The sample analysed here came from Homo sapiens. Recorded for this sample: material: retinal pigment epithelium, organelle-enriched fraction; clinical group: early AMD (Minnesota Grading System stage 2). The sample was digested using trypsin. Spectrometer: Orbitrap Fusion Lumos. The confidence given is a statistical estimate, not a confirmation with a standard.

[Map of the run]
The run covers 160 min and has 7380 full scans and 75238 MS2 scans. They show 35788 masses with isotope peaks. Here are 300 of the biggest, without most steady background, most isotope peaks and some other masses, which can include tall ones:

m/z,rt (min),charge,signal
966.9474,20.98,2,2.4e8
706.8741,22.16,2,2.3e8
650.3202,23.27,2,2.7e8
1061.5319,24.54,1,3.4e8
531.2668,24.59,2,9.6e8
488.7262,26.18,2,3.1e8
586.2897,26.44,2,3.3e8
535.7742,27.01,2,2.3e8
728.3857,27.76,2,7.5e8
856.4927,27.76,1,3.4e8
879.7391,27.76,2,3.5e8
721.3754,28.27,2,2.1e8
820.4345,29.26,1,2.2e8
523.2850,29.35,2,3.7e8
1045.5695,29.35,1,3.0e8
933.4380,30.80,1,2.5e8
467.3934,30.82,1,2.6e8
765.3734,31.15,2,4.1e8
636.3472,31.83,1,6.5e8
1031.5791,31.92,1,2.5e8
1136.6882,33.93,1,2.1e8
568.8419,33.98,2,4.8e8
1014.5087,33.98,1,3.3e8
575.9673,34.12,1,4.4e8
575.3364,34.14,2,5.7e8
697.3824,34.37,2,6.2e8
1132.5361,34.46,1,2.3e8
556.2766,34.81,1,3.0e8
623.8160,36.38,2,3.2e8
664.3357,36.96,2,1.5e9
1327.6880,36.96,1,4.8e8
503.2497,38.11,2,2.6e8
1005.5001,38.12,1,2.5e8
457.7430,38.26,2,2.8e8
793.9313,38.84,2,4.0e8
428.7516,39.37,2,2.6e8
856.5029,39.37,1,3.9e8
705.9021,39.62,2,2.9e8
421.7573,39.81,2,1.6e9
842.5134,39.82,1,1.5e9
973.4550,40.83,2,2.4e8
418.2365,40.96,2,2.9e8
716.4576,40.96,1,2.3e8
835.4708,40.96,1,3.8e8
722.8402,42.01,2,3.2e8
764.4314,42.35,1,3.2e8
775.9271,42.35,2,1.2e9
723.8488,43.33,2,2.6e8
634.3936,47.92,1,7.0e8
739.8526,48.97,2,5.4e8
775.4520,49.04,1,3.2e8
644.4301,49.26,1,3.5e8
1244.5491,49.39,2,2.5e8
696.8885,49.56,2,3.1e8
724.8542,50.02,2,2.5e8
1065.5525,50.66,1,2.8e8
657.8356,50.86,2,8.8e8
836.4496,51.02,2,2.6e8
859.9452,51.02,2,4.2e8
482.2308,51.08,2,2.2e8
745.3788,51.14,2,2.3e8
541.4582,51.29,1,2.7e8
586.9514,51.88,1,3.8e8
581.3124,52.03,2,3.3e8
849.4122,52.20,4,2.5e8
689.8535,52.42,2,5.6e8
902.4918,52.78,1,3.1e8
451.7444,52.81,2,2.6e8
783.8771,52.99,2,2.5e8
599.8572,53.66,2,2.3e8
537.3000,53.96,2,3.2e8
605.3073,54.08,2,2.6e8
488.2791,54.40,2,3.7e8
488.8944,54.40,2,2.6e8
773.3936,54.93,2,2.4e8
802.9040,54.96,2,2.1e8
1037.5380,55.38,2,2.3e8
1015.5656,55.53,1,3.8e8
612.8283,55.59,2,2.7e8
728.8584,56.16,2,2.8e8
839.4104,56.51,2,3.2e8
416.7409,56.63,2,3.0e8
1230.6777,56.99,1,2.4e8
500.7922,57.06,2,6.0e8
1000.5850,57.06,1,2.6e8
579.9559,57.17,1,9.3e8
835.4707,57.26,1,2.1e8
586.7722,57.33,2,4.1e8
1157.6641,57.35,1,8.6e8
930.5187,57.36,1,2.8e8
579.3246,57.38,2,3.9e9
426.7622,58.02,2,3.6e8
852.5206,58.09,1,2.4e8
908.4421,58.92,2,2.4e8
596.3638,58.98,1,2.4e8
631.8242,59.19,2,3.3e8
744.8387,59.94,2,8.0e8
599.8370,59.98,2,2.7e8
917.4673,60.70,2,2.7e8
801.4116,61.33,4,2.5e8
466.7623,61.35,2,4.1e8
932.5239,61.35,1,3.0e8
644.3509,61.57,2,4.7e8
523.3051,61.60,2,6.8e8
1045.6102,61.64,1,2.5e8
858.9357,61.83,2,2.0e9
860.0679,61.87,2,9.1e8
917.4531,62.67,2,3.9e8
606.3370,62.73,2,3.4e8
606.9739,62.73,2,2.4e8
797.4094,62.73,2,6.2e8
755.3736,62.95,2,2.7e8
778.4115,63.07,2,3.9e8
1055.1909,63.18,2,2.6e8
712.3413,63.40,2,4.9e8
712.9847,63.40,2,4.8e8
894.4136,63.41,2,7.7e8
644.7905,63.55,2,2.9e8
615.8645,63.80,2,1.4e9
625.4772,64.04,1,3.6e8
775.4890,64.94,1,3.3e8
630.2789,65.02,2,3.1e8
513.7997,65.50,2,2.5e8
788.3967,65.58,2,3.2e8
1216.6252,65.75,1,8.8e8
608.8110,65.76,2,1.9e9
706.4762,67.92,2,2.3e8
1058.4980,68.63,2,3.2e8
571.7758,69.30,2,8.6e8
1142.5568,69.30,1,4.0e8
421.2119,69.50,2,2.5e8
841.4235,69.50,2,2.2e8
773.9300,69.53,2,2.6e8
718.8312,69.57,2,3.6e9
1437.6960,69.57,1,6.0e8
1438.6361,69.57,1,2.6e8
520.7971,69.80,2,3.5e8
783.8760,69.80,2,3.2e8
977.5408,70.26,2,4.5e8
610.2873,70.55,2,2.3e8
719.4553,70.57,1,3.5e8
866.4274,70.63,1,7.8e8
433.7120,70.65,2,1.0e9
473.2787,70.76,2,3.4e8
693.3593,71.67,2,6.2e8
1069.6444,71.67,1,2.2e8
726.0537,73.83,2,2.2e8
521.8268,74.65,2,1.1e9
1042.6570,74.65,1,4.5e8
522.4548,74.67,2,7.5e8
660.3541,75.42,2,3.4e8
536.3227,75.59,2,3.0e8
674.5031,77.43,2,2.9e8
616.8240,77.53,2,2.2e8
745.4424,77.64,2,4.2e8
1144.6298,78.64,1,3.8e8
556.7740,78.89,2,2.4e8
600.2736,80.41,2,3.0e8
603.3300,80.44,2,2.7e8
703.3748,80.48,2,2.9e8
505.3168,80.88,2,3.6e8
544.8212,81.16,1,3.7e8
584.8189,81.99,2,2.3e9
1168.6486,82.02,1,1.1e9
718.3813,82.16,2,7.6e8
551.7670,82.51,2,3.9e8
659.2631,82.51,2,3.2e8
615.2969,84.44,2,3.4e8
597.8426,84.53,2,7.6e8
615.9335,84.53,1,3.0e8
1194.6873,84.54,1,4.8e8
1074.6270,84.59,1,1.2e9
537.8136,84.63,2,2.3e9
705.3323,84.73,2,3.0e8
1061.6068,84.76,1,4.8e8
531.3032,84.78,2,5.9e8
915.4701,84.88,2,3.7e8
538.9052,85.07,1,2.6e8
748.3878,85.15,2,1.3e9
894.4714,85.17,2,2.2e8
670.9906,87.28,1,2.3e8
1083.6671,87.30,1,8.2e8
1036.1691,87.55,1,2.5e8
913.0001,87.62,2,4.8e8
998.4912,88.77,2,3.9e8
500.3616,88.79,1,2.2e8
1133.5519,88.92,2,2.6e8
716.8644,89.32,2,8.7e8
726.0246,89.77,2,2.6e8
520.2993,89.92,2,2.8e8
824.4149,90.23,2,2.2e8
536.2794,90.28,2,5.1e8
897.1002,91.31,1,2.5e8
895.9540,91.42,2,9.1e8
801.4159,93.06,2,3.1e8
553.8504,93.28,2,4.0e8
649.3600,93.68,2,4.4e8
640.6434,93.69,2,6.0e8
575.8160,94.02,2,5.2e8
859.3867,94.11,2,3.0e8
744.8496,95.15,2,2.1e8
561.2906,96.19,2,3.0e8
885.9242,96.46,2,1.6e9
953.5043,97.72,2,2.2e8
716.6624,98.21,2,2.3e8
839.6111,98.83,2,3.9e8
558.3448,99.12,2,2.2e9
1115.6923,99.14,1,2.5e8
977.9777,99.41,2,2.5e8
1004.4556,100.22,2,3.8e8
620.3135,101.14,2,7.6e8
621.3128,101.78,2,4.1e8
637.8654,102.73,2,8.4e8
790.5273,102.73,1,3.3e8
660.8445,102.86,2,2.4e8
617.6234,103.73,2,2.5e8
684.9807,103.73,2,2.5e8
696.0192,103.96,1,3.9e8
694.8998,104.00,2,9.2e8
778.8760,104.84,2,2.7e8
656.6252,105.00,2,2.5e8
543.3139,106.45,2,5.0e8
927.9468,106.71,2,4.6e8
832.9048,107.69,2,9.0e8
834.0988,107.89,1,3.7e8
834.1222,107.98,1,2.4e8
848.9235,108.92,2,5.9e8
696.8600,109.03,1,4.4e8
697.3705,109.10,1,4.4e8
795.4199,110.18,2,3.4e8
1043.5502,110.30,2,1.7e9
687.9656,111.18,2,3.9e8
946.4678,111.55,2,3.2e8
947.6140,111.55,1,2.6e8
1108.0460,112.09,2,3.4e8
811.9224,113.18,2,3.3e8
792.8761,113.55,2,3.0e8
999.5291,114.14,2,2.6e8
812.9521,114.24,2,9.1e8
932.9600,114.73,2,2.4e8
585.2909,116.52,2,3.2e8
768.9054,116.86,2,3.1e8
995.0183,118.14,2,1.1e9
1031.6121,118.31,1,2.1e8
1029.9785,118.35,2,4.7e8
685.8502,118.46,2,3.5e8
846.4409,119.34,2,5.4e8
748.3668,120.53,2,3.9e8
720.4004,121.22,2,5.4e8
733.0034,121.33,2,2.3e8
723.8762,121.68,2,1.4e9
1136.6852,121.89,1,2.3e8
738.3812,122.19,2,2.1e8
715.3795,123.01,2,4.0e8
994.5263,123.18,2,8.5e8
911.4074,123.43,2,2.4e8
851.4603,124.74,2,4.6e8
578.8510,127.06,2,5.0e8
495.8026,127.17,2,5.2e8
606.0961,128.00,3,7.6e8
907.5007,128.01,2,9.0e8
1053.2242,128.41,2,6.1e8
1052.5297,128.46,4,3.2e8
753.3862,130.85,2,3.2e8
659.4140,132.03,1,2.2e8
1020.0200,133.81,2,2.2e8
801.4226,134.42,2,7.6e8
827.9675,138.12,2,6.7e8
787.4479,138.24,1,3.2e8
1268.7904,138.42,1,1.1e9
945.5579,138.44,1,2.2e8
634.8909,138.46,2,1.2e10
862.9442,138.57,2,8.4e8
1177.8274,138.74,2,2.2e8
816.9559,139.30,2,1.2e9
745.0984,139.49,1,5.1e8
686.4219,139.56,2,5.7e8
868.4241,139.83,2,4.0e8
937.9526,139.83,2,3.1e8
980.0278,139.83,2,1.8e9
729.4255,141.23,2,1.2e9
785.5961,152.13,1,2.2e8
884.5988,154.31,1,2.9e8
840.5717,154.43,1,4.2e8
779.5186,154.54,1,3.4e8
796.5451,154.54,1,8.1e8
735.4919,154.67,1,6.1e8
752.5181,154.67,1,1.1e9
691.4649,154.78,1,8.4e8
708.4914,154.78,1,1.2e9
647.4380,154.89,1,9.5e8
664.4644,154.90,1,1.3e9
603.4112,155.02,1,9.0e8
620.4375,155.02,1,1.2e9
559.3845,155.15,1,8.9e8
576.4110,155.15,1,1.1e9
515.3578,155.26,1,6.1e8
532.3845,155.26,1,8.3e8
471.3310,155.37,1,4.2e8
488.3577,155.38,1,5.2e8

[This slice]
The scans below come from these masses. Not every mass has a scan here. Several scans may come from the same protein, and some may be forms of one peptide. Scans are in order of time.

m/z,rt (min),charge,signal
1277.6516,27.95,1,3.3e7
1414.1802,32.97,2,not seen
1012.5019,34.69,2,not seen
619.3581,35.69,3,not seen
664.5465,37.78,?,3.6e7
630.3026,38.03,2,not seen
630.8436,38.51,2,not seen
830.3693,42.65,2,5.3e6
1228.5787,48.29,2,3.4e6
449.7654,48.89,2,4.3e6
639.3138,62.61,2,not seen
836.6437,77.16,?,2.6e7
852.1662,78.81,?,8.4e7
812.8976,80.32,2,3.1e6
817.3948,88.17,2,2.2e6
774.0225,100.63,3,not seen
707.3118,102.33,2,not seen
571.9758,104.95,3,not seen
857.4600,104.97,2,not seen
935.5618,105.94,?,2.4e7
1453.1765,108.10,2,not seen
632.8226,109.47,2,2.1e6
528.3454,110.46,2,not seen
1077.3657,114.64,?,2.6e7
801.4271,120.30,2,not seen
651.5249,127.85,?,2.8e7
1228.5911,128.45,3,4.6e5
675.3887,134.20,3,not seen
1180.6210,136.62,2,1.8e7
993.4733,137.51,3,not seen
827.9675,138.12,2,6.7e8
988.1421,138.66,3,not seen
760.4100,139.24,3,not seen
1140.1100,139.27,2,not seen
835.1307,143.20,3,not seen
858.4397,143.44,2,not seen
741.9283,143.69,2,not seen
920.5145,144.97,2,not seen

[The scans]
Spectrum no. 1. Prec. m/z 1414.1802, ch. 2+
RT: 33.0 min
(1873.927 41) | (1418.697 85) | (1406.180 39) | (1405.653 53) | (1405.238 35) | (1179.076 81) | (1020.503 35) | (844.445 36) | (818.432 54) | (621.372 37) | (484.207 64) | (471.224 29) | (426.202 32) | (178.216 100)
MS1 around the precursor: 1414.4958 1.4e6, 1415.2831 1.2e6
Matched peaks:
y(13)	1418.697
y(22)^2	1179.076
y(7)	818.432
precursor-17^2	1405.653
y(18)	1873.927
y(9)	1020.503
b(5)	471.224
Possible identities:
#1 AGDNIPEEQPVASTPTTVSDGENKKDK 60%
Source protein: Thioredoxin-related transmembrane protein 2 (TMX2, Q9Y320), if the peptide is right

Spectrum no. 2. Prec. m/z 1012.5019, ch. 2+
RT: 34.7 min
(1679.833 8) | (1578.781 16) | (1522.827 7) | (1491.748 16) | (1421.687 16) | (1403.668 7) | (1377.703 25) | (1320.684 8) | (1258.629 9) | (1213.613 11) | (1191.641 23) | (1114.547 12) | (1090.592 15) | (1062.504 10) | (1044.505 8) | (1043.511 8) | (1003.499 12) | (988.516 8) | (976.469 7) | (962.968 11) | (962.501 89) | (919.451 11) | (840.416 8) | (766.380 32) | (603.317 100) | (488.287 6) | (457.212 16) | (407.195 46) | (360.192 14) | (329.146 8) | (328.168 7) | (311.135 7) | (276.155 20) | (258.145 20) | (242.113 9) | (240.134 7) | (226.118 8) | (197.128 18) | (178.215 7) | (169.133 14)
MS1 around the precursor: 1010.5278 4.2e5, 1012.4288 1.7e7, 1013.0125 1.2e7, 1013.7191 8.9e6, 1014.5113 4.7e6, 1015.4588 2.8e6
Matched peaks:
y(5)	603.317
y(8)	962.501
y(3)	407.195
y(6)	766.380
y(12)	1377.703
y(10)	1191.641
y(2)-18	258.145
y(2)	276.155
internal PV	197.128
b(14)	1421.687
internal PVME	457.212
y(13)	1491.748
y(14)	1578.781
y(9)	1090.592
internal PV-28	169.133
internal PVY	360.192
precursor-18^2	1003.499
y(17)^2	919.451
y(18)^2	962.968
b(11)	1062.504
b(13)	1258.629
y(15)^2	840.416
b(3)-18	226.118
y(15)	1679.833
y(11)	1320.684
internal PVM	328.168
b(14)-18	1403.668
internal KPVY	488.287
Possible identities:
#1 VSGTTSNGETKPVYPVMEK 99%
Source protein: Sodium- and chloride-dependent GABA transporter 2 (SLC6A13, Q9NSD5)
Likely co-fragmented peptide: STAQQELDGKPASPTPVIVASHTANKEEK [z=3] - y(9) 1043.511, y(10) 1114.547, y(11) 1213.613, y(14) 1522.827

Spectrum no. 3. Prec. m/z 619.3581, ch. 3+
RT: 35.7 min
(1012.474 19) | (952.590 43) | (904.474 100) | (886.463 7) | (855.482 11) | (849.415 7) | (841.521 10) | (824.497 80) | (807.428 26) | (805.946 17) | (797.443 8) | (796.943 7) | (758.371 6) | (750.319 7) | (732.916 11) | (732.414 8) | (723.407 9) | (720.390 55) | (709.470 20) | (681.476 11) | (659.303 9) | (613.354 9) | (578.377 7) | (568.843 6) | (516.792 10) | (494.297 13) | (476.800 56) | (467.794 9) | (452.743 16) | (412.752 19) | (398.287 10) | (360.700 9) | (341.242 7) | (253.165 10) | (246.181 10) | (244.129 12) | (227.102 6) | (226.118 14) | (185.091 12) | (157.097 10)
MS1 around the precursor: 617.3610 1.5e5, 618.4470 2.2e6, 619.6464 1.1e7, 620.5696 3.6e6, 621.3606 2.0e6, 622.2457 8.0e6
Matched peaks:
y(8)	904.474
b(7)	824.497
b(8)^2	476.800
y(6)	720.390
b(8)	952.590
y(7)	807.428
b(6)	709.470
b(7)^2	412.752
b(14)^2	805.946
y(8)^2	452.743
y(4)	494.297
internal PS	185.091
internal DK	244.129
b(13)^2 13C	732.916
a(6)	681.476
b(15)^2	855.482
y(2)	246.181
b(2)-17	253.165
y(9)^2	516.792
internal PS-28	157.097
b(3)	398.287
precursor-18^3	613.354
internal PSPETF	659.303
b(8)-18^2	467.794
y(6)^2	360.700
b(13)-18^2	723.407
b(13)^2	732.414
b(14)-18^2 13C	797.443
b(14)-18^2	796.943
b(5)-18	578.377
y(8)-18	886.463
b(10)^2	568.843
internal PE	227.102
Possible identities:
#1 IRKPTLDKPSPETFVK 99%
Source protein: Very-long-chain 3-oxoacyl-CoA reductase (HSD17B12, Q53GQ0)

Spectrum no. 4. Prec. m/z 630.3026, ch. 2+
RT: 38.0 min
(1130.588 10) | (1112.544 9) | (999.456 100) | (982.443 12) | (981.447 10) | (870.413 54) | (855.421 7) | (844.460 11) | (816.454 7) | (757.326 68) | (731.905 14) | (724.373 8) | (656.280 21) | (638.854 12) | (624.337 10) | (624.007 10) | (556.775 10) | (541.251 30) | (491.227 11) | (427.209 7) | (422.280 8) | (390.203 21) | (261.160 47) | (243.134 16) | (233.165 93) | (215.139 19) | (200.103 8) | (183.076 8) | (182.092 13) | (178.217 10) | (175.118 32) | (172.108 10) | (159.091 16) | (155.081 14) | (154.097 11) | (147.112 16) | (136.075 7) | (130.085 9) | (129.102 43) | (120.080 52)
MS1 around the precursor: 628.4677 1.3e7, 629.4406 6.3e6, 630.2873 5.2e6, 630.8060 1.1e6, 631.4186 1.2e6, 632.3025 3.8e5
Matched peaks:
y(8)	999.456
a(2)	233.165
y(6)	757.326
y(7)	870.413
F immonium	120.080
b(2)	261.160
y(1)	175.118
y(4)	541.251
b(3)	390.203
y(5)	656.280
internal IT	215.139
internal LE	243.134
y(8)-18 13C	982.443
y(8)-18^2	491.227
y(8)-18	981.447
y(9)^2	556.775
y(9)	1112.544
y(3)	427.209
Possible identities:
#1 FLEITDNHDR 99%
Source protein: BTB/POZ domain-containing protein KCTD4 (KCTD4, Q8WVF5)

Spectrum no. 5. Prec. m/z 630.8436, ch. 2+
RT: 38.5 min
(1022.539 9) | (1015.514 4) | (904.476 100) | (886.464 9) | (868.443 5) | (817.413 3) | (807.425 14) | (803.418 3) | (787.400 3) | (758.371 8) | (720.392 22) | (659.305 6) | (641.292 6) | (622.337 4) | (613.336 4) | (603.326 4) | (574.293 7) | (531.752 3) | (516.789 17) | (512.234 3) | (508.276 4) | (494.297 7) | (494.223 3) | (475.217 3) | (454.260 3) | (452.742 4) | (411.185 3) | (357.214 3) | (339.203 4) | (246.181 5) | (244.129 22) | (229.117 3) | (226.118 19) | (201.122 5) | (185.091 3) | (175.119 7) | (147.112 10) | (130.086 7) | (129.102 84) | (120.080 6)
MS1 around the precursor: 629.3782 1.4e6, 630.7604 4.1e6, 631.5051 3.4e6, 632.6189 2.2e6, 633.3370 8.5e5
Compared with scan 3, the neutral mass is about 595.38 Da lighter. Recurring here: scan 3's y(2), y(4), y(6), y(7), y(8), y(8)^2 and y(9)^2. Moved by the same mass: that scan's b(7) to 229.117 (b(2) here), b(8) to 357.214 (b(3) here).
Matched peaks:
y(8)	904.476
y(1)-18	129.102
internal DK	244.129
y(6)	720.392
y(9)^2	516.789
y(7)	807.425
y(1)	147.112
y(8)-18	886.464
y(4)	494.297
y(1)-17	130.086
F immonium	120.080
internal PSPETF	659.305
y(2)	246.181
b(8)	868.443
a(2)	201.122
y(9)-17^2	508.276
precursor-17^2	622.337
y(8)^2	452.742
b(9)	1015.514
b(3)-18	339.203
internal PSPET	512.234
b(3)	357.214
b(2)	229.117
internal PSPE	411.185
internal PETF	475.217
internal PS	185.091
b(4)	454.260
Possible identities:
#1 LDKPSPETFVK 99%
Source protein: Very-long-chain 3-oxoacyl-CoA reductase (HSD17B12, Q53GQ0)

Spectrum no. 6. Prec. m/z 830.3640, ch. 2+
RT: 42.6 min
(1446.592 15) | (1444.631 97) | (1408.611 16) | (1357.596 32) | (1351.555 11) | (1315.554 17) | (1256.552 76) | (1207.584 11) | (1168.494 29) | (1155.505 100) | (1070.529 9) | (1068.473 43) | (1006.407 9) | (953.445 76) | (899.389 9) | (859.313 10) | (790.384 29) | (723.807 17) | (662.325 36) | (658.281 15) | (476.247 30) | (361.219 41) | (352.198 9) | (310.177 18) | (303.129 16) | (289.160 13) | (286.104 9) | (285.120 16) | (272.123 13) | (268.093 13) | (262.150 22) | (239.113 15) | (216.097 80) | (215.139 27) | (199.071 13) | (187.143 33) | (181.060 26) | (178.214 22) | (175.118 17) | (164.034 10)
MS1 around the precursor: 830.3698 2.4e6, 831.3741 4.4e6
Matched peaks:
y(9)	1155.505
y(12)	1444.631
b(2)	216.097
y(10)	1256.552
y(7)	953.445
y(8)	1068.473
y(3)	361.219
y(5)	662.325
y(11)	1357.596
y(4)	476.247
y(6)	790.384
y(2)	262.150
y(1)	175.118
b(3)	303.129
b(3)-18	285.120
b(2)-17	199.071
b(3)-17	286.104
Possible identities:
#1 SQSTTSDYQWDVSR 99%
Source protein: Protein LYRIC (MTDH, Q86UE4)

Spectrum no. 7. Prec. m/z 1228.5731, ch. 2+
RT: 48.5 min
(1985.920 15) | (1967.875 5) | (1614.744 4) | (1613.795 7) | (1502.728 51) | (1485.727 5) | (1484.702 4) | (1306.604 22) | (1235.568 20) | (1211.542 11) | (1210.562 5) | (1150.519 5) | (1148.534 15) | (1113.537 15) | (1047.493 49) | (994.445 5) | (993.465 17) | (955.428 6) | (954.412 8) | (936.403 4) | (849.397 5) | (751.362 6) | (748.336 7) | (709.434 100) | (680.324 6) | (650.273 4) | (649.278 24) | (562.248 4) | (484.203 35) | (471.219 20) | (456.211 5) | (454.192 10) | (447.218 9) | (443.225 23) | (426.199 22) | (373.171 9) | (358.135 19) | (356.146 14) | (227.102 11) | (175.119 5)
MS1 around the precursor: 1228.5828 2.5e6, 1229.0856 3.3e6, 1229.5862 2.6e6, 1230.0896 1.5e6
Matched peaks:
y(15)	1502.728
y(10)	1047.493
internal PEEQ	484.203
y(6)	649.278
a(5)	443.225
y(13)	1306.604
y(12)	1235.568
b(5)	471.219
b(4)	358.135
y(19)^2	993.465
y(19)	1985.920
y(11)	1148.534
internal PEE	356.146
internal PE	227.102
b(5)-17	454.192
y(3)-17	373.171
y(4)	447.218
b(9)	954.412
y(7)	748.336
internal PEEQPV	680.324
y(8)	849.397
y(15)-18	1484.702
b(9)-18	936.403
y(5)	562.248
Possible identities:
#1 AGDNIPEEQPVASTPTTVSDGENK 99%
Source protein: Thioredoxin-related transmembrane protein 2 (TMX2, Q9Y320)

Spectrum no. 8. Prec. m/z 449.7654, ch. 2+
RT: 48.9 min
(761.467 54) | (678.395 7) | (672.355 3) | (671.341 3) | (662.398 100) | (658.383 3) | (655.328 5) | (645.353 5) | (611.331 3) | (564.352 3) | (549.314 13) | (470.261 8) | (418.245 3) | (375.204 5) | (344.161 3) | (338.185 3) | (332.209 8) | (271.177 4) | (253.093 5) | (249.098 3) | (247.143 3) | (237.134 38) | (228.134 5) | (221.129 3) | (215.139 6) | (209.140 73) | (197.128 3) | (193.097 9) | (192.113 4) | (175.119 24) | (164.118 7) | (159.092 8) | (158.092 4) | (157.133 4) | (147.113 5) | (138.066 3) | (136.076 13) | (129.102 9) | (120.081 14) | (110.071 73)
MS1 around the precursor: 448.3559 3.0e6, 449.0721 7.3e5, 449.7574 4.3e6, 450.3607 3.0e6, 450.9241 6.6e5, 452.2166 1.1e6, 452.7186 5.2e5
Matched peaks:
y(5)	662.398
a(2)	209.140
H immonium	110.071
y(6)	761.467
b(2)	237.134
y(1)	175.119
F immonium	120.081
y(4)	549.314
b(3)-18	332.209
internal LN	228.134
internal LNF	375.204
y(1)-17	158.092
y(2)-17	271.177
y(3)-17	418.245
b(5)	611.331
Possible identities:
#1 HVLNFLR 99%
Source protein: BTB/POZ domain-containing protein KCTD4 (KCTD4, Q8WVF5)

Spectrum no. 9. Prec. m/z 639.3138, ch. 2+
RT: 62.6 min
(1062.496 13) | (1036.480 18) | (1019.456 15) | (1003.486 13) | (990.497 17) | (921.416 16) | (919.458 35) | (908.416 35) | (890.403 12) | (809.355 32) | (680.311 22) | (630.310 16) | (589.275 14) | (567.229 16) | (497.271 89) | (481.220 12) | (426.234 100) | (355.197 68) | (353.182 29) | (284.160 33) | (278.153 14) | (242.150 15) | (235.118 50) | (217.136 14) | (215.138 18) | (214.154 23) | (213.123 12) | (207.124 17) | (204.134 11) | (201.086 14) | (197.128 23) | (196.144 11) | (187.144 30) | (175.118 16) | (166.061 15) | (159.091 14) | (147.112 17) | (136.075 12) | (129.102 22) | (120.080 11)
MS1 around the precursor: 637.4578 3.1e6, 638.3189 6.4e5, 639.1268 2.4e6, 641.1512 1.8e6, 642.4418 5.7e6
Matched peaks:
y(7)	908.416
y(6)	809.355
b(3)-17	353.182
a(2)	214.154
y(1)-18	129.102
y(5)	680.311
y(8)	1036.480
y(1)	147.112
precursor-18^2	630.310
y(4)	567.229
b(2)	242.150
y(8)-17	1019.456
y(2)	278.153
y(7)-18	890.403
Possible identities:
#1 QLQVELC[+57.0215]EMK 99%
Source protein: Golgin subfamily B member 1 (GOLGB1, Q14789)

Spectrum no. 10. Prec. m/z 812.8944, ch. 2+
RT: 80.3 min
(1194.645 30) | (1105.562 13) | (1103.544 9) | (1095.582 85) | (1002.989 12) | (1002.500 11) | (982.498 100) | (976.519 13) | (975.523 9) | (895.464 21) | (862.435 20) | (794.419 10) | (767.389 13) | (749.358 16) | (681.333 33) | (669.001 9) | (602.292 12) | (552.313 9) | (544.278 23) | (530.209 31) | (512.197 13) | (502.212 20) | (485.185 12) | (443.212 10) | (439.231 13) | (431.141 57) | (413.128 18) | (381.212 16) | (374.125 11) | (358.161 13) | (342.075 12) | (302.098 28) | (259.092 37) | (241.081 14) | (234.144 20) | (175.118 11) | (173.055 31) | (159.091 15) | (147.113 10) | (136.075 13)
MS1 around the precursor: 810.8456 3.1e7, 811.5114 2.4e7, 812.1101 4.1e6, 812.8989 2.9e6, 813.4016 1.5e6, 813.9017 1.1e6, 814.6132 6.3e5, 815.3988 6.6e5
Matched peaks:
y(8)	982.498
y(9)	1095.582
b(4)	431.141
internal EE	259.092
y(5)	681.333
b(5)	530.209
b(2)	173.055
y(10)	1194.645
b(3)	302.098
y(4)	544.278
y(7)	895.464
a(5)	502.212
y(2)	234.144
b(4)-18	413.128
y(3)	381.212
internal EE-18	241.081
b(5)-18	512.197
internal EEV	358.161
y(7)-18^2	439.231
Y immonium	136.075
y(1)	147.113
y(6)	794.419
Possible identities:
#1 GDEEVISTLHYFSK 99%
Source protein: DCC-interacting protein 13-beta (APPL2, Q8NEU8)

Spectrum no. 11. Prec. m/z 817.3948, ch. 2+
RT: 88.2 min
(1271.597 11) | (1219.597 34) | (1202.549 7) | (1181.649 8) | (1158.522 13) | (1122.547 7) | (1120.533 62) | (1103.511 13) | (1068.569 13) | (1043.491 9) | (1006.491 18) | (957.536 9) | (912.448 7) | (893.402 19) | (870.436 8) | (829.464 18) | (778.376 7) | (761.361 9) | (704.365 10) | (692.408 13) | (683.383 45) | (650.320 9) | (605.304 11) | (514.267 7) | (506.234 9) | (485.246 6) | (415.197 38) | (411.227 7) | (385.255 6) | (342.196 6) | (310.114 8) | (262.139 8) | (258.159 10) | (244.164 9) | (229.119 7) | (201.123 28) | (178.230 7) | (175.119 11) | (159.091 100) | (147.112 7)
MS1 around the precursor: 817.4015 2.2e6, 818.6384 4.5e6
Matched peaks:
W immonium	159.091
y(9)	1120.533
b(3)	415.197
y(10)	1219.597
a(2)	201.123
y(7)	893.402
y(8)	1006.491
y(9)-17	1103.511
y(5)	650.320
y(6)-17	761.361
y(2)	262.139
y(10)-17	1202.549
y(1)	147.112
y(6)	778.376
b(4)	514.267
b(2)	229.119
Possible identities:
#1 DLWVNIDQMEKDK 99%
Source protein: Plexin domain-containing protein 2 (PLXDC2, Q6UX71)

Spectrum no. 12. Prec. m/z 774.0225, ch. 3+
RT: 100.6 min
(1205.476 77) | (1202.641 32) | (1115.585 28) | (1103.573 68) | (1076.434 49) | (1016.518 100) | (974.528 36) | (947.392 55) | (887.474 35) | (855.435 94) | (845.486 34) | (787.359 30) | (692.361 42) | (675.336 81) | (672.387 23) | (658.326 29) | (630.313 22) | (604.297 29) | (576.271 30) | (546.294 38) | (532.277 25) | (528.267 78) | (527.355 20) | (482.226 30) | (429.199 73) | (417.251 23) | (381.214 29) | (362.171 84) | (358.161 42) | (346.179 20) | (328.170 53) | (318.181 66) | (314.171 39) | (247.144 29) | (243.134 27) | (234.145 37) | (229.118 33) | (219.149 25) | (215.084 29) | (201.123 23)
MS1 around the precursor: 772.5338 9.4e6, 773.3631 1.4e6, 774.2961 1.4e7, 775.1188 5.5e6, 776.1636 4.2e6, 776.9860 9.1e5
Matched peaks:
b(8)	1016.518
y(9)	1205.476
y(7)	947.392
y(8)	1076.434
internal EVE	358.161
y(2)	234.145
b(7)	887.474
y(6)	787.359
y(3)	381.214
b(9)	1115.585
b(5)	672.387
Possible identities:
#1 KPWFLTNEVEEC[+57.0215]ENYFSK 99%
Source protein: NAD-capped RNA hydrolase NUDT12 (NUDT12, Q9BQG2)

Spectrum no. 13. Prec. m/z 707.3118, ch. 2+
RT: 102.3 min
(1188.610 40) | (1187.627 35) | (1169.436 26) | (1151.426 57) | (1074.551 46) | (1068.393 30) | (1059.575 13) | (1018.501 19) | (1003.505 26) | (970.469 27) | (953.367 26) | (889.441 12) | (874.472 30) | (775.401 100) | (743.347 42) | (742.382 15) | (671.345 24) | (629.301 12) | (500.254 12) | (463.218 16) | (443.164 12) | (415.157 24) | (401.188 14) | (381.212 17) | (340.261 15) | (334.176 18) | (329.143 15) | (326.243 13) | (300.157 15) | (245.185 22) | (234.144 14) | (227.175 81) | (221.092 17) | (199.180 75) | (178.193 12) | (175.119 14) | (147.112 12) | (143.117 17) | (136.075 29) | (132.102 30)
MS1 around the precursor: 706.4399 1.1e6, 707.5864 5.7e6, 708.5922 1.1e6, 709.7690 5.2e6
Matched peaks:
y(2)-18	227.175
b(11)-18	1151.426
y(1)	132.102
b(10)	1068.393
Y immonium	136.075
b(11)	1169.436
b(9)	953.367
y(2)	245.185
b(3)	334.176
b(2)	221.092
b(4)	463.218
internal GLE	300.157
Possible identities:
#1 YGLEGGC[+57.0215]TDDTLL 99%
Source protein: Adiponectin receptor protein 1 (ADIPOR1, Q96A54)

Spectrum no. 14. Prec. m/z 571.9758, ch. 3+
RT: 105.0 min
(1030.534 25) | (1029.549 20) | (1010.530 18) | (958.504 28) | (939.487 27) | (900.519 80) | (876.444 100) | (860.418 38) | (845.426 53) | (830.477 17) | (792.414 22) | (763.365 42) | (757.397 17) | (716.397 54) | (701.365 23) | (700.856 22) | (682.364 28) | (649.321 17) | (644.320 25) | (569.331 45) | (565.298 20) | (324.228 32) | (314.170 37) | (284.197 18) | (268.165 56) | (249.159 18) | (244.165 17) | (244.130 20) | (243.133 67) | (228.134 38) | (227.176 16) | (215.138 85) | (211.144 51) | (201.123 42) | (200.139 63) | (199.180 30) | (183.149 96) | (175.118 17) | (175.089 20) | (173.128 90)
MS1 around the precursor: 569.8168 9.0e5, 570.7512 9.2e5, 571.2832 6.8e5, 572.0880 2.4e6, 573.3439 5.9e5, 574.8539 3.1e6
Matched peaks:
a(2)	173.128
y(7)	845.426
b(2)	201.123
y(8)	958.504
y(6)	682.364
y(11)^2	644.320
y(12)^2	700.856
y(1)	175.118
y(13)^2	757.397
Possible identities:
#1 SLLIDDVIYHEAAVR 99%
Source protein: Stalled ribosome sensor GCN1 (GCN1, Q92616)

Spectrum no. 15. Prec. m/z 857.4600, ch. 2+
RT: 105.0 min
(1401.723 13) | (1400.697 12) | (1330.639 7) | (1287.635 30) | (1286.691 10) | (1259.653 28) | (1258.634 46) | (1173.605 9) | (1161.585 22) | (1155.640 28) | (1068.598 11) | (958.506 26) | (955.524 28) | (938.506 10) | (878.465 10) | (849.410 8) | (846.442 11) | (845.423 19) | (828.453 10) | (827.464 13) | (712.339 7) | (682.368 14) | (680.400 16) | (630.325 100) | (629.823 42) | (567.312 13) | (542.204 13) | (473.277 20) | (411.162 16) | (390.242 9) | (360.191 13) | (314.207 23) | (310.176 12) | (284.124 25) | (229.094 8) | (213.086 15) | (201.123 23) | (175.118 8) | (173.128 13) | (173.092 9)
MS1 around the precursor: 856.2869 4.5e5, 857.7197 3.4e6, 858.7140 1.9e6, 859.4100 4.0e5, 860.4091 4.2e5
Same neutral mass as scan 14, in a different charge state and at about the same time. Recurring here: that scan's b(2), y(1), y(6), y(7) and y(8).
Matched peaks:
y(11)	1287.635
y(8)	958.506
b(2)	201.123
b(3)	314.207
y(7)	845.423
y(6)	682.368
a(2)	173.128
y(12)	1400.697
y(1)	175.118
Possible identities:
#1 SLLIDDVIYHEAAVR 99%
Source protein: Stalled ribosome sensor GCN1 (GCN1, Q92616)

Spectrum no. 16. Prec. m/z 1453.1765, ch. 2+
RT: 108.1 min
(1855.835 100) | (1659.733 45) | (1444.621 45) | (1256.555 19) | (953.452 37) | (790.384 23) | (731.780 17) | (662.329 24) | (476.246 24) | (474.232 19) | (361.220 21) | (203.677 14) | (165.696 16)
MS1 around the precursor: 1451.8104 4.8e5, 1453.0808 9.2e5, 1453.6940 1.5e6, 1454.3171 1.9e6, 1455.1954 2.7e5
Against scan 6, this peptide measures about 1245.62 Da heavier. Shared peaks include that scan's y(3), y(4), y(5), y(6), y(7), y(10) and y(12).
Matched peaks:
y(16)	1855.835
y(12)	1444.621
y(14)	1659.733
y(7)	953.452
y(5)	662.329
y(4)	476.246
y(6)	790.384
y(3)	361.220
y(10)	1256.555
b(5)-18	474.232
Possible identities:
#1 SIFSGIGSTAEPVSQSTTSDYQWDVSR 90%
Source protein: Protein LYRIC (MTDH, Q86UE4)

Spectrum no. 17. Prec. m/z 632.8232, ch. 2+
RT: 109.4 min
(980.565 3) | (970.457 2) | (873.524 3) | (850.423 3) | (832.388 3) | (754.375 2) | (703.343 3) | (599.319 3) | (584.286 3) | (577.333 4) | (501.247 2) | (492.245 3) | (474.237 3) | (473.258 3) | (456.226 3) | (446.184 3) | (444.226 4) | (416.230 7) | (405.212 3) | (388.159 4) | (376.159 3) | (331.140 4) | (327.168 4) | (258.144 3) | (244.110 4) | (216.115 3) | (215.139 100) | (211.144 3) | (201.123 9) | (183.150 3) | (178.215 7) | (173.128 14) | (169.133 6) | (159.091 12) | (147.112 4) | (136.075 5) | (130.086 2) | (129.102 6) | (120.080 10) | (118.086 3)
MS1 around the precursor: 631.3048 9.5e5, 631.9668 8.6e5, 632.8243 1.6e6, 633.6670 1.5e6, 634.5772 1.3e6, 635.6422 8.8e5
Matched peaks:
y(2)	215.139
a(2)	173.128
F immonium	120.080
b(2)	201.123
b(5)-18	474.237
internal SGI	258.144
b(5)	492.245
y(1)	118.086
internal IFSG	405.212
b(9)	850.423
Possible identities:
#1 SIFSGIGSTAEPV 70%
Source protein: Protein LYRIC (MTDH, Q86UE4), if the peptide is right

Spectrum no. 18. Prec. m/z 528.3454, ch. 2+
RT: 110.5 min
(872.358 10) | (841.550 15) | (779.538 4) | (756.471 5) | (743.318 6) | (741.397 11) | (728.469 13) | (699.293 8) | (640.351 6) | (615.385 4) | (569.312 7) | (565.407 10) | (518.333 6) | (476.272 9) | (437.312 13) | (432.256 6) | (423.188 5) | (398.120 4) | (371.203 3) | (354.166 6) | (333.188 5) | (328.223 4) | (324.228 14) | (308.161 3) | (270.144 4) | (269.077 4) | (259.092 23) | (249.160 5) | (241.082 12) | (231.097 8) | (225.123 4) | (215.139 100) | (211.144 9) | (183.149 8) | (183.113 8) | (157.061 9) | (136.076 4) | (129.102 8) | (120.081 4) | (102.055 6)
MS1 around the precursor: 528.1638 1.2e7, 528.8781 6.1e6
Matched peaks:
y(2)	215.139
b(7)	841.550
internal PLI	324.228
b(6)	728.469
internal PLIL	437.312
a(2)	249.160
y(3)	328.223
y(7)	779.538
Y immonium	136.076
b(5)	615.385
Possible identities:
#1 LYKPLILPV 98%
Source protein: Mitochondrial inner membrane protein OXA1L (OXA1L, Q15070)

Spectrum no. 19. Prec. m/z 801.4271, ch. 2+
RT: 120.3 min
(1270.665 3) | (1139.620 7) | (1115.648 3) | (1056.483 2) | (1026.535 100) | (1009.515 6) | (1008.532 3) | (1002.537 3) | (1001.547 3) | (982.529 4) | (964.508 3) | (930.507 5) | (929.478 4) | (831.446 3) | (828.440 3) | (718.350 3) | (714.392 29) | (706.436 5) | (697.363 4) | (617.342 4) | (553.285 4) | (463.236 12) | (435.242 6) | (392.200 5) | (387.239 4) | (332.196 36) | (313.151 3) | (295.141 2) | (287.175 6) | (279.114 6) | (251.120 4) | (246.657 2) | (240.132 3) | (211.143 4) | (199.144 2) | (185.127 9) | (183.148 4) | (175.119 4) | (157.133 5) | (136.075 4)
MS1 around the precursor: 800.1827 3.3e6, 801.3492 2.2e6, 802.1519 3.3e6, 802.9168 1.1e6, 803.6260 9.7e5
Matched peaks:
y(9)	1026.535
b(3)	332.196
y(6)	714.392
b(4)	463.236
b(2)	185.127
y(10)	1139.620
y(9)-17	1009.515
internal FM	279.114
a(4)	435.242
internal IFM	392.200
a(2)	157.133
internal FM-28	251.120
internal IP-28	183.148
y(1)	175.119
internal IP	211.143
y(6)-17	697.363
y(8)	929.478
y(5)	617.342
y(11)	1270.665
y(7)	828.440
internal PTN	313.151
y(9)-18	1008.532
internal PTN-18	295.141
Possible identities:
#1 AIFMIPTNPPPTFR 99%
Source protein: Serine/threonine-protein kinase 4 (STK4, Q13043) (or a close relative)

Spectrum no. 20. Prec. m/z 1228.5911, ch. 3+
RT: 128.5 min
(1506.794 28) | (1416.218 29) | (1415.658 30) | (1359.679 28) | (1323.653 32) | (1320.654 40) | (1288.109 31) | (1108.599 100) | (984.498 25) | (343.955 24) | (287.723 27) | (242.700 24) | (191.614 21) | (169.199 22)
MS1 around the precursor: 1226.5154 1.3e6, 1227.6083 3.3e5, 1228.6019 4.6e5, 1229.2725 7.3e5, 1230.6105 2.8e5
Matched peaks:
y(10)	1108.599
y(12)	1320.654
y(25)^2	1323.653
b(24)^2	1288.109
Possible identities:
#1 FYSPNIMALASSQVGEDSLSHQPDPAIGVHLMDR selected as M+1 60%
Source protein: GPI-anchor transamidase (PIGK, Q92643), if the peptide is right

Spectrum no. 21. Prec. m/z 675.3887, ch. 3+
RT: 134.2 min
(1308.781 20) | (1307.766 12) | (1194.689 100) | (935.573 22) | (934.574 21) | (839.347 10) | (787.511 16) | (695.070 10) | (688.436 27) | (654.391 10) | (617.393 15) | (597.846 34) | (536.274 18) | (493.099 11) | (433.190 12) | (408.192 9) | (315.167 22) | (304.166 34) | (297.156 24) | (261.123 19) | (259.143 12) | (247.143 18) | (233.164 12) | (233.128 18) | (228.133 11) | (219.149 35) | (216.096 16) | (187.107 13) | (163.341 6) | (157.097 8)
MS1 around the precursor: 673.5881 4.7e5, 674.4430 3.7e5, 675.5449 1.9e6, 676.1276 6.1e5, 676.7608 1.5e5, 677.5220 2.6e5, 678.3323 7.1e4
Matched peaks:
y(10)	1194.689
internal VF-28	219.149
y(10)^2	597.846
b(3)	304.166
y(6)	688.436
internal VQS-18	297.156
internal VQS	315.167
y(8) 13C	935.573
y(8)	934.574
internal PY	261.123
internal VF	247.143
internal PY-28	233.128
internal QS	216.096
y(7)	787.511
y(5)	617.393
internal SV	187.107
y(11)	1307.766
internal VQ	228.133
y(11)^2	654.391
internal PYF	408.192
b(2)	157.097
Possible identities:
#1 GVFVQSVLPYFVATK[+57.0215]LAK 30%
#2 GVFVQSVLPYFVATKLAK[+57.0215] 10%
Same sequence; the site is what is uncertain.
Source protein: Very-long-chain 3-oxoacyl-CoA reductase (HSD17B12, Q53GQ0), if the peptide is right

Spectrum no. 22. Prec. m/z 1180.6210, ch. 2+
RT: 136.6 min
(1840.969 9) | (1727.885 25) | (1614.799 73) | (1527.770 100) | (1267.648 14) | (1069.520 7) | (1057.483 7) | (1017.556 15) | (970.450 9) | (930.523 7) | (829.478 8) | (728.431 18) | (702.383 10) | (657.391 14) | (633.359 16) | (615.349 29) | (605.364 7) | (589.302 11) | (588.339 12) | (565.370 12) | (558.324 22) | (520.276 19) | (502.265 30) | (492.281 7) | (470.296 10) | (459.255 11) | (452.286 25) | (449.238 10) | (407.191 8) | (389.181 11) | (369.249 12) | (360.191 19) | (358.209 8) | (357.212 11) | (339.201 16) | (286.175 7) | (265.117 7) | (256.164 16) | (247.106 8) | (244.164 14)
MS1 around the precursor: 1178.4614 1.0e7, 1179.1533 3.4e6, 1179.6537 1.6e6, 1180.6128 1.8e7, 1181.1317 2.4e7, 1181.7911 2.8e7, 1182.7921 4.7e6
Matched peaks:
y(14)	1527.770
y(15)	1614.799
b(5)-18	502.265
b(6)-18	615.349
y(16)	1727.885
y(5)	558.324
b(5)	520.276
b(3)-18	360.191
y(7)	728.431
b(6)	633.359
internal IAA	256.164
y(10)	1017.556
y(6)	657.391
y(2)	244.164
y(12)	1267.648
internal IAAL	369.249
y(4)	459.255
internal TIAA	357.212
b(4)	449.238
y(17)	1840.969
y(3)	358.209
b(2)-18	247.106
y(8)	829.478
b(2)	265.117
a(6)	605.364
internal TIA	286.175
a(5)	492.281
b(9)	930.523
Possible identities:
#1 YTIAALLSPYSYSTTAVVTNPK 99%
Source protein: Transthyretin (TTR, P02766)

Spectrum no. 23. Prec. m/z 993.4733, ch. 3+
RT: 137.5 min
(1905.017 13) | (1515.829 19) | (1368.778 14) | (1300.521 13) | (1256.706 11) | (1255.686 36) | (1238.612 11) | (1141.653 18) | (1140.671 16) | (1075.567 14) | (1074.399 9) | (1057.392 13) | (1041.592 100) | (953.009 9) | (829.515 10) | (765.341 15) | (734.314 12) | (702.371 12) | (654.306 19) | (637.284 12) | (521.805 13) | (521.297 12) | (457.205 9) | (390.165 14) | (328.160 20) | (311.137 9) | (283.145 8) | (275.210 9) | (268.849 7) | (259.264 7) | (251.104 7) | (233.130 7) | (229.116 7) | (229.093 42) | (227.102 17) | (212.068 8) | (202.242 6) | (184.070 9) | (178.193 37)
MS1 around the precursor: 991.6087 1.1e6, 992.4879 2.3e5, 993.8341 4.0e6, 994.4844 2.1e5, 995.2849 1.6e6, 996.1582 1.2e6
Matched peaks:
y(9)	1041.592
b(2)	229.093
y(11)	1255.686
b(3)	328.160
internal PDLDNV	654.306
y(13)	1515.829
internal PE	227.102
y(10)	1140.671
internal PEYFLD	765.341
internal EYP	390.165
y(12)	1368.778
b(11)	1300.521
b(9)-17	1057.392
y(16)	1905.017
y(9)^2	521.297
y(7)	829.515
b(9)	1074.399
b(3)-17	311.137
y(2)	275.210
y(16)^2	953.009
b(2)-17	212.068
internal SY	251.104
Possible identities:
#1 NNVGM[+15.9949]SYEYPEYFLDVPDLDNVIKK 90%
Source protein: Very-long-chain 3-oxoacyl-CoA reductase (HSD17B12, Q53GQ0)

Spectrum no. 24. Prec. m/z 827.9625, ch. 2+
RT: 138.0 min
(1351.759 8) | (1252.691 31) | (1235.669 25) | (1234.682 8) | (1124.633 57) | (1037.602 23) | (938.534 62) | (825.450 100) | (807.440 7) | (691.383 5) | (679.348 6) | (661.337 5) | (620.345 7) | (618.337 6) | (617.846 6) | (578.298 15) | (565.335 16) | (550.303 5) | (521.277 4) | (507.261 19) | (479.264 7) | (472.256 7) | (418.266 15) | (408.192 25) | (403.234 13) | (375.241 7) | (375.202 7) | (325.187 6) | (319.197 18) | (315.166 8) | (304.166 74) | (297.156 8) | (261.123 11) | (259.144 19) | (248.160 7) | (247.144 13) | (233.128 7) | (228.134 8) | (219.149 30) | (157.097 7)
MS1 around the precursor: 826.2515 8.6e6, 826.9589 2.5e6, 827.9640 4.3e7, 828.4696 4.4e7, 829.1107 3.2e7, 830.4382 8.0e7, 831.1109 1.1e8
Matched peaks:
y(7)	825.450
b(3)	304.166
y(8)	938.534
y(10)	1124.633
y(11)	1252.691
internal VF-28	219.149
y(11)-17	1235.669
internal PYF	408.192
y(9)	1037.602
internal PYFV	507.261
y(3)	319.197
y(5)	565.335
internal PYFVA	578.298
y(4)	418.266
internal VF	247.144
b(4)	403.234
internal PY	261.123
internal VQS-18	297.156
internal VQ	228.134
y(11)-18	1234.682
internal VQS	315.166
y(12)	1351.759
a(4)	375.241
y(2)	248.160
y(7)-18	807.440
internal PY-28	233.128
b(2)	157.097
internal FVQ	375.202
y(11)-18^2	617.846
internal PYFVAT	679.348
internal LPYF	521.277
Possible identities:
#1 GVFVQSVLPYFVATK 99%
Source protein: Very-long-chain 3-oxoacyl-CoA reductase (HSD17B12, Q53GQ0)

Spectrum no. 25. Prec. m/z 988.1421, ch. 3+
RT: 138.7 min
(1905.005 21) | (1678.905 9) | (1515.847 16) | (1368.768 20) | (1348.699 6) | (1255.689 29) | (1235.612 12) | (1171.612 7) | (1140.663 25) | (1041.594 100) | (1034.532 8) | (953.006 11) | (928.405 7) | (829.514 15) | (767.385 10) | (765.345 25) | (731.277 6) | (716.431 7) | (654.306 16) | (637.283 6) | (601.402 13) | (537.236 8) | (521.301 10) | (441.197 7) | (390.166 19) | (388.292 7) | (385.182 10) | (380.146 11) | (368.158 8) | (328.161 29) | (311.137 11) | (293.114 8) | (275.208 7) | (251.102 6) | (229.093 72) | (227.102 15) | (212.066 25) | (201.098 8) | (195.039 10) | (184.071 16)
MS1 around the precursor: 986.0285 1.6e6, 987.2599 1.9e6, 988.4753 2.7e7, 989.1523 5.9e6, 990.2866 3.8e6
Compared with scan 23, this peptide measures about 15.99 Da lighter. The peaks in common include scan 23's y(9), y(9)^2, y(10), y(11), y(12), y(13), y(16) and y(16)^2.
Matched peaks:
y(9)	1041.594
b(2)	229.093
b(3)	328.161
y(11)	1255.689
internal PEYFLD	765.345
y(10)	1140.663
b(2)-17	212.066
y(16)	1905.005
y(12)	1368.768
internal EYP	390.166
y(13)	1515.847
internal PDLDNV	654.306
y(7)	829.514
internal PE	227.102
y(5)	601.402
b(3)-17	311.137
internal SYE	380.146
y(16)^2	953.006
b(4)	385.182
y(9)^2	521.301
y(14)	1678.905
b(4)-17	368.158
a(2)	201.098
y(17)^2	1034.532
internal YE	293.114
internal PEYF	537.236
y(3)	388.292
y(2)	275.208
internal PDLD	441.197
y(6)	716.431
internal SY	251.102
Possible identities:
#1 NNVGMSYEYPEYFLDVPDLDNVIKK 99%
Source protein: Very-long-chain 3-oxoacyl-CoA reductase (HSD17B12, Q53GQ0)

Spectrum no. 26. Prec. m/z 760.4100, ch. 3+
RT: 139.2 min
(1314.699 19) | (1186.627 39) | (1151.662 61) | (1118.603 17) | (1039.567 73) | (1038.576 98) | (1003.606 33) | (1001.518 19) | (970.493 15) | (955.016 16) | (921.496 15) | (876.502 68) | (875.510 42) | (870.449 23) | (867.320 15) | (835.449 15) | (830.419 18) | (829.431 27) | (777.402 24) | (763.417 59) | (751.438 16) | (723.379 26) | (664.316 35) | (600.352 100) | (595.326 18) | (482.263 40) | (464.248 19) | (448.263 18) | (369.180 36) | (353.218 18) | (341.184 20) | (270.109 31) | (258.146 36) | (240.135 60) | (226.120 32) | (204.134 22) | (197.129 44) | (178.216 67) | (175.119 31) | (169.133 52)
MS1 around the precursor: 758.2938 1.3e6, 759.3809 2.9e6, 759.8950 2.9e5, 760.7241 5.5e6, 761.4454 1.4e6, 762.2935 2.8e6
Matched peaks:
y(5)	600.352
y(8)	1039.567
y(7)	876.502
b(3)-18	240.135
y(6)	763.417
y(9)	1186.627
b(3)	258.146
internal PGA	226.120
y(1)	175.119
y(10)	1314.699
b(4)-18	353.218
y(17)^2	955.016
b(10)-17	835.449
Possible identities:
#1 GVTLPGAAQGIQFYLYPNLTR 90%
Source protein: Sodium- and chloride-dependent GABA transporter 2 (SLC6A13, Q9NSD5)

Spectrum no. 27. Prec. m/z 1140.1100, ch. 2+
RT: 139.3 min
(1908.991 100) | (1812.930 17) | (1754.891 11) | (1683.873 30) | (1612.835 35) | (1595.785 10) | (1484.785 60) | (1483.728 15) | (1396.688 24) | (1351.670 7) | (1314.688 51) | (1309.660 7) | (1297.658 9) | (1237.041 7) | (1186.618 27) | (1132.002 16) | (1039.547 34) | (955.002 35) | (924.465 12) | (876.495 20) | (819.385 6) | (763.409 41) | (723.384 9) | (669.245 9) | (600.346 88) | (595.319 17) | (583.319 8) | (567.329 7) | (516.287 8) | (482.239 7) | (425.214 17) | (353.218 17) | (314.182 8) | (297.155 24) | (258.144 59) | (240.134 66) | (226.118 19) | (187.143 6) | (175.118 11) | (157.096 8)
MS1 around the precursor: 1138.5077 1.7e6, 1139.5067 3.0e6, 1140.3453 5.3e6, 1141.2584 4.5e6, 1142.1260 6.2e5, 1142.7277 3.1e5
Same neutral mass as scan 26, in a different charge state and at about the same time. The peaks in common include scan 26's y(1), y(5), y(6), y(7), y(8), y(9), y(10) and y(17)^2.
Matched peaks:
y(17)	1908.991
y(5)	600.346
b(3)-18	240.134
y(12)	1484.785
b(3)	258.144
y(10)	1314.688
y(6)	763.409
y(13)	1612.835
y(17)^2	955.002
y(8)	1039.547
y(14)	1683.873
y(9)	1186.618
internal PGAA	297.155
y(7)	876.495
internal PGA	226.118
internal PGAAQ	425.214
b(4)-18	353.218
y(1)	175.118
y(15)	1754.891
y(10)-17	1297.658
y(5)-17	583.319
b(2)	157.096
Possible identities:
#1 GVTLPGAAQGIQFYLYPNLTR 99%
Source protein: Sodium- and chloride-dependent GABA transporter 2 (SLC6A13, Q9NSD5)

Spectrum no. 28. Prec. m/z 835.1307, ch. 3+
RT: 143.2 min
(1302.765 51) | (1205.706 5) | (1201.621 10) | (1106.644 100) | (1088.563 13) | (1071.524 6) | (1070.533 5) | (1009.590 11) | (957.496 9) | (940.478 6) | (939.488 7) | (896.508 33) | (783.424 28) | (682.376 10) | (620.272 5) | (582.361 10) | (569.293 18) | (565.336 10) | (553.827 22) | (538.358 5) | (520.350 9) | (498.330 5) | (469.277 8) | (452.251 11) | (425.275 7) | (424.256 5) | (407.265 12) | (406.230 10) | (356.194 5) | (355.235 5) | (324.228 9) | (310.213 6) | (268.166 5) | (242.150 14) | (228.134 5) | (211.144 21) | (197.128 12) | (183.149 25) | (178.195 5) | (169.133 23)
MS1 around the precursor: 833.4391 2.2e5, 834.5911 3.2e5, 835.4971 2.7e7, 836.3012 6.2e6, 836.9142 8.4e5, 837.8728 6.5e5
Matched peaks:
y(10)	1106.644
y(12)	1302.765
y(8)	896.508
y(7)	783.424
internal LP-28	183.149
internal PV-28	169.133
y(10)^2	553.827
internal LP	211.144
y(5)	569.293
b(3)	242.150
internal PV	197.128
internal LPVP	407.265
b(5)-17	452.251
y(9)	1009.590
b(6)	582.361
b(6)-17	565.336
y(4)	406.230
y(6)	682.376
b(13)	1201.621
internal PVPLL	520.350
b(11)	957.496
internal PLL	324.228
b(5)	469.277
internal PLLT	425.275
b(11)-18	939.488
internal LPV	310.213
b(11)-17	940.478
y(11)	1205.706
b(12)-18	1070.533
internal PLLTI	538.358
internal LN	228.134
b(4)	355.235
Possible identities:
#1 GAILNISSGSGMLPVPLLTIYSATK 99%
Source protein: Very-long-chain 3-oxoacyl-CoA reductase (HSD17B12, Q53GQ0)

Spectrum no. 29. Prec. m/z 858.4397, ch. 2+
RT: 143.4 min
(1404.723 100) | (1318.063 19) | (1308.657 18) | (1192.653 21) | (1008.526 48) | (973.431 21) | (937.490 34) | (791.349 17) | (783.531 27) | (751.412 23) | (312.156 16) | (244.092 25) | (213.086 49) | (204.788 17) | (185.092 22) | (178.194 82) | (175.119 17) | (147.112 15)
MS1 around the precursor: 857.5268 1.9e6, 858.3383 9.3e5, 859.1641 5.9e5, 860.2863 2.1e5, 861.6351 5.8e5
Matched peaks:
y(13)	1404.723
b(2)	213.086
y(9)	1008.526
y(8)	937.490
y(7)	751.412
a(2)	185.092
y(11)	1192.653
y(1)	175.119
b(3)	312.156
Possible identities:
#1 DPVPDLAAWVTSFAAR 90%
Source protein: Alpha-N-acetylglucosaminidase (NAGLU, P54802)

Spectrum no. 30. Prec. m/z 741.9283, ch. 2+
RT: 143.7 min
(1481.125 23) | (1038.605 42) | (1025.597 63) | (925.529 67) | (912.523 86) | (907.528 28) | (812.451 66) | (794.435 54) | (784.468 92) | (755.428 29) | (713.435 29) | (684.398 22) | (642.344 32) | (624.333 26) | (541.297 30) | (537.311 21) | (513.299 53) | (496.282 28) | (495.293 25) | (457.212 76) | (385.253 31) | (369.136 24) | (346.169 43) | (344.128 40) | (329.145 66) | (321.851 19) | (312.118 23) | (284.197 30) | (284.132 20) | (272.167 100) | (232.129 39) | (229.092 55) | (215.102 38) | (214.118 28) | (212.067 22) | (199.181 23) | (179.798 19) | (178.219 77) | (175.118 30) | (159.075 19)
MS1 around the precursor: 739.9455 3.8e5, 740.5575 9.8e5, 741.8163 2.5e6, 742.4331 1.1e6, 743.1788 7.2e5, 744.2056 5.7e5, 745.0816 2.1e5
Matched peaks:
b(10)	925.529
b(9)	812.451
y(3)-17	329.145
internal NN	229.092
b(9)-18	794.435
b(6)	513.299
y(3)	346.169
b(11)	1038.605
y(2)	232.129
y(2)-17	215.102
b(7)	642.344
y(5)-17	541.297
internal IGI	284.197
b(8)	755.428
y(2)-18	214.118
b(10)-18	907.528
b(7)-18	624.333
b(6)-18	495.293
b(2)	159.075
Possible identities:
#1 TGLAGLEIGILVNNV 99%
Source protein: Very-long-chain 3-oxoacyl-CoA reductase (HSD17B12, Q53GQ0)

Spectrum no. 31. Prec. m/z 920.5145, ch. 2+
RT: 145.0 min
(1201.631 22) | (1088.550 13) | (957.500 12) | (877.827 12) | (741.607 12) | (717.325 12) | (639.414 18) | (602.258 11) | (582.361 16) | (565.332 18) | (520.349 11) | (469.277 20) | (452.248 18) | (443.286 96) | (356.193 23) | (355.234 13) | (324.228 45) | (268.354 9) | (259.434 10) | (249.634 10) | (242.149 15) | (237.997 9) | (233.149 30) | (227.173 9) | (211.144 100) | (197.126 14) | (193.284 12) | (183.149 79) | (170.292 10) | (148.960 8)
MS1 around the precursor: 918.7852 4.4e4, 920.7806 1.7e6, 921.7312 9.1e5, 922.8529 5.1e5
Against scan 28, this peptide measures about 663.36 Da lighter. Recurring here: that scan's b(3), b(4), b(5), b(6), b(11) and b(13). Shifted by that mass: scan 28's y(8) to 233.149 (y(2) here), y(10) to 443.286 (y(4) here), y(12) to 639.414 (y(6) here).
Matched peaks:
internal LP	211.144
y(4)	443.286
internal LP-28	183.149
internal PLL	324.228
y(2)	233.149
b(13)	1201.631
b(5)	469.277
y(6)	639.414
b(6)-17	565.332
b(5)-17	452.248
b(6)	582.361
b(3)	242.149
internal PV	197.126
b(12)	1088.550
b(4)	355.234
b(11)	957.500
internal PVPLL	520.349
Possible identities:
#1 GAILNISSGSGMLPVPLLT 99%
Source protein: Very-long-chain 3-oxoacyl-CoA reductase (HSD17B12, Q53GQ0)

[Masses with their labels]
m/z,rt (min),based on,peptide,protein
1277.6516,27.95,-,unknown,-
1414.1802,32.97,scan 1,AGDNIPEEQPVASTPTTVSDGENKKDK (uncertain),"TMX2, if the peptide is right"
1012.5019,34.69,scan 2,VSGTTSNGETKPVYPVMEK,SLC6A13
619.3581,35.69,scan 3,IRKPTLDKPSPETFVK,HSD17B12
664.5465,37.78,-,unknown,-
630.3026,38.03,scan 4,FLEITDNHDR,KCTD4
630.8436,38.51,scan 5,LDKPSPETFVK,HSD17B12
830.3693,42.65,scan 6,SQSTTSDYQWDVSR,MTDH
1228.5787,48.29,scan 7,AGDNIPEEQPVASTPTTVSDGENK,TMX2
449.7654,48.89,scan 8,HVLNFLR,KCTD4
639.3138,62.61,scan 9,QLQVELC[+57.0215]EMK,GOLGB1
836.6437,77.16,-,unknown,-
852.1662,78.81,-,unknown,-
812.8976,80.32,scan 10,GDEEVISTLHYFSK,APPL2
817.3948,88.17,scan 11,DLWVNIDQMEKDK,PLXDC2
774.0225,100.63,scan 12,KPWFLTNEVEEC[+57.0215]ENYFSK,NUDT12
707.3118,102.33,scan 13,YGLEGGC[+57.0215]TDDTLL,ADIPOR1
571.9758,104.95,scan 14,SLLIDDVIYHEAAVR,GCN1
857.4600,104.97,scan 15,SLLIDDVIYHEAAVR,GCN1
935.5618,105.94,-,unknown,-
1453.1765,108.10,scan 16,SIFSGIGSTAEPVSQSTTSDYQWDVSR,MTDH
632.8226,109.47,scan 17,SIFSGIGSTAEPV (uncertain),"MTDH, if the peptide is right"
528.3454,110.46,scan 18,LYKPLILPV,OXA1L
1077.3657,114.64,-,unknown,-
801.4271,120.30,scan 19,AIFMIPTNPPPTFR,STK4 (or a close relative)
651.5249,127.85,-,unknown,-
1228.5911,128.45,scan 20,FYSPNIMALASSQVGEDSLSHQPDPAIGVHLMDR selected as M+1 (uncertain),"PIGK, if the peptide is right"
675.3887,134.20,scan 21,GVFVQSVLPYFVATK[+57.0215]LAK (only a guess),"HSD17B12, if the peptide is right"
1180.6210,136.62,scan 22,YTIAALLSPYSYSTTAVVTNPK,TTR
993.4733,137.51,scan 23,NNVGM[+15.9949]SYEYPEYFLDVPDLDNVIKK,HSD17B12
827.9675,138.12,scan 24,GVFVQSVLPYFVATK,HSD17B12
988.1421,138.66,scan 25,NNVGMSYEYPEYFLDVPDLDNVIKK,HSD17B12
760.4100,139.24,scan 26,GVTLPGAAQGIQFYLYPNLTR,SLC6A13
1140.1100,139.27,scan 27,GVTLPGAAQGIQFYLYPNLTR,SLC6A13
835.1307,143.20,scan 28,GAILNISSGSGMLPVPLLTIYSATK,HSD17B12
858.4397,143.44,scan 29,DPVPDLAAWVTSFAAR,NAGLU
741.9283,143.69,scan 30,TGLAGLEIGILVNNV,HSD17B12
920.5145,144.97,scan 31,GAILNISSGSGMLPVPLLT,HSD17B12

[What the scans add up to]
- Scans 2, 26 and 27: 2 peptides of Sodium- and chloride-dependent GABA transporter 2 (SLC6A13, Q9NSD5). These scans cover residues 5-23 and 252-272 of its 602 residues.
- Scans 3, 5, 23, 24, 25, 28, 30 and 31: 7 peptides of Very-long-chain 3-oxoacyl-CoA reductase (HSD17B12, Q53GQ0). These scans cover residues 120-156, 182-206, 224-238 and 242-257 of its 312 residues. Scan 21 may belong here too.
- Scans 4 and 8: 2 peptides of BTB/POZ domain-containing protein KCTD4 (KCTD4, Q8WVF5). These scans cover residues 88-94 and 142-151 of its 259 residues.
- Scans 6 and 16: 2 peptides of Protein LYRIC (MTDH, Q86UE4). These scans cover residues 344-370 of its 582 residues. Scan 17 may belong here too.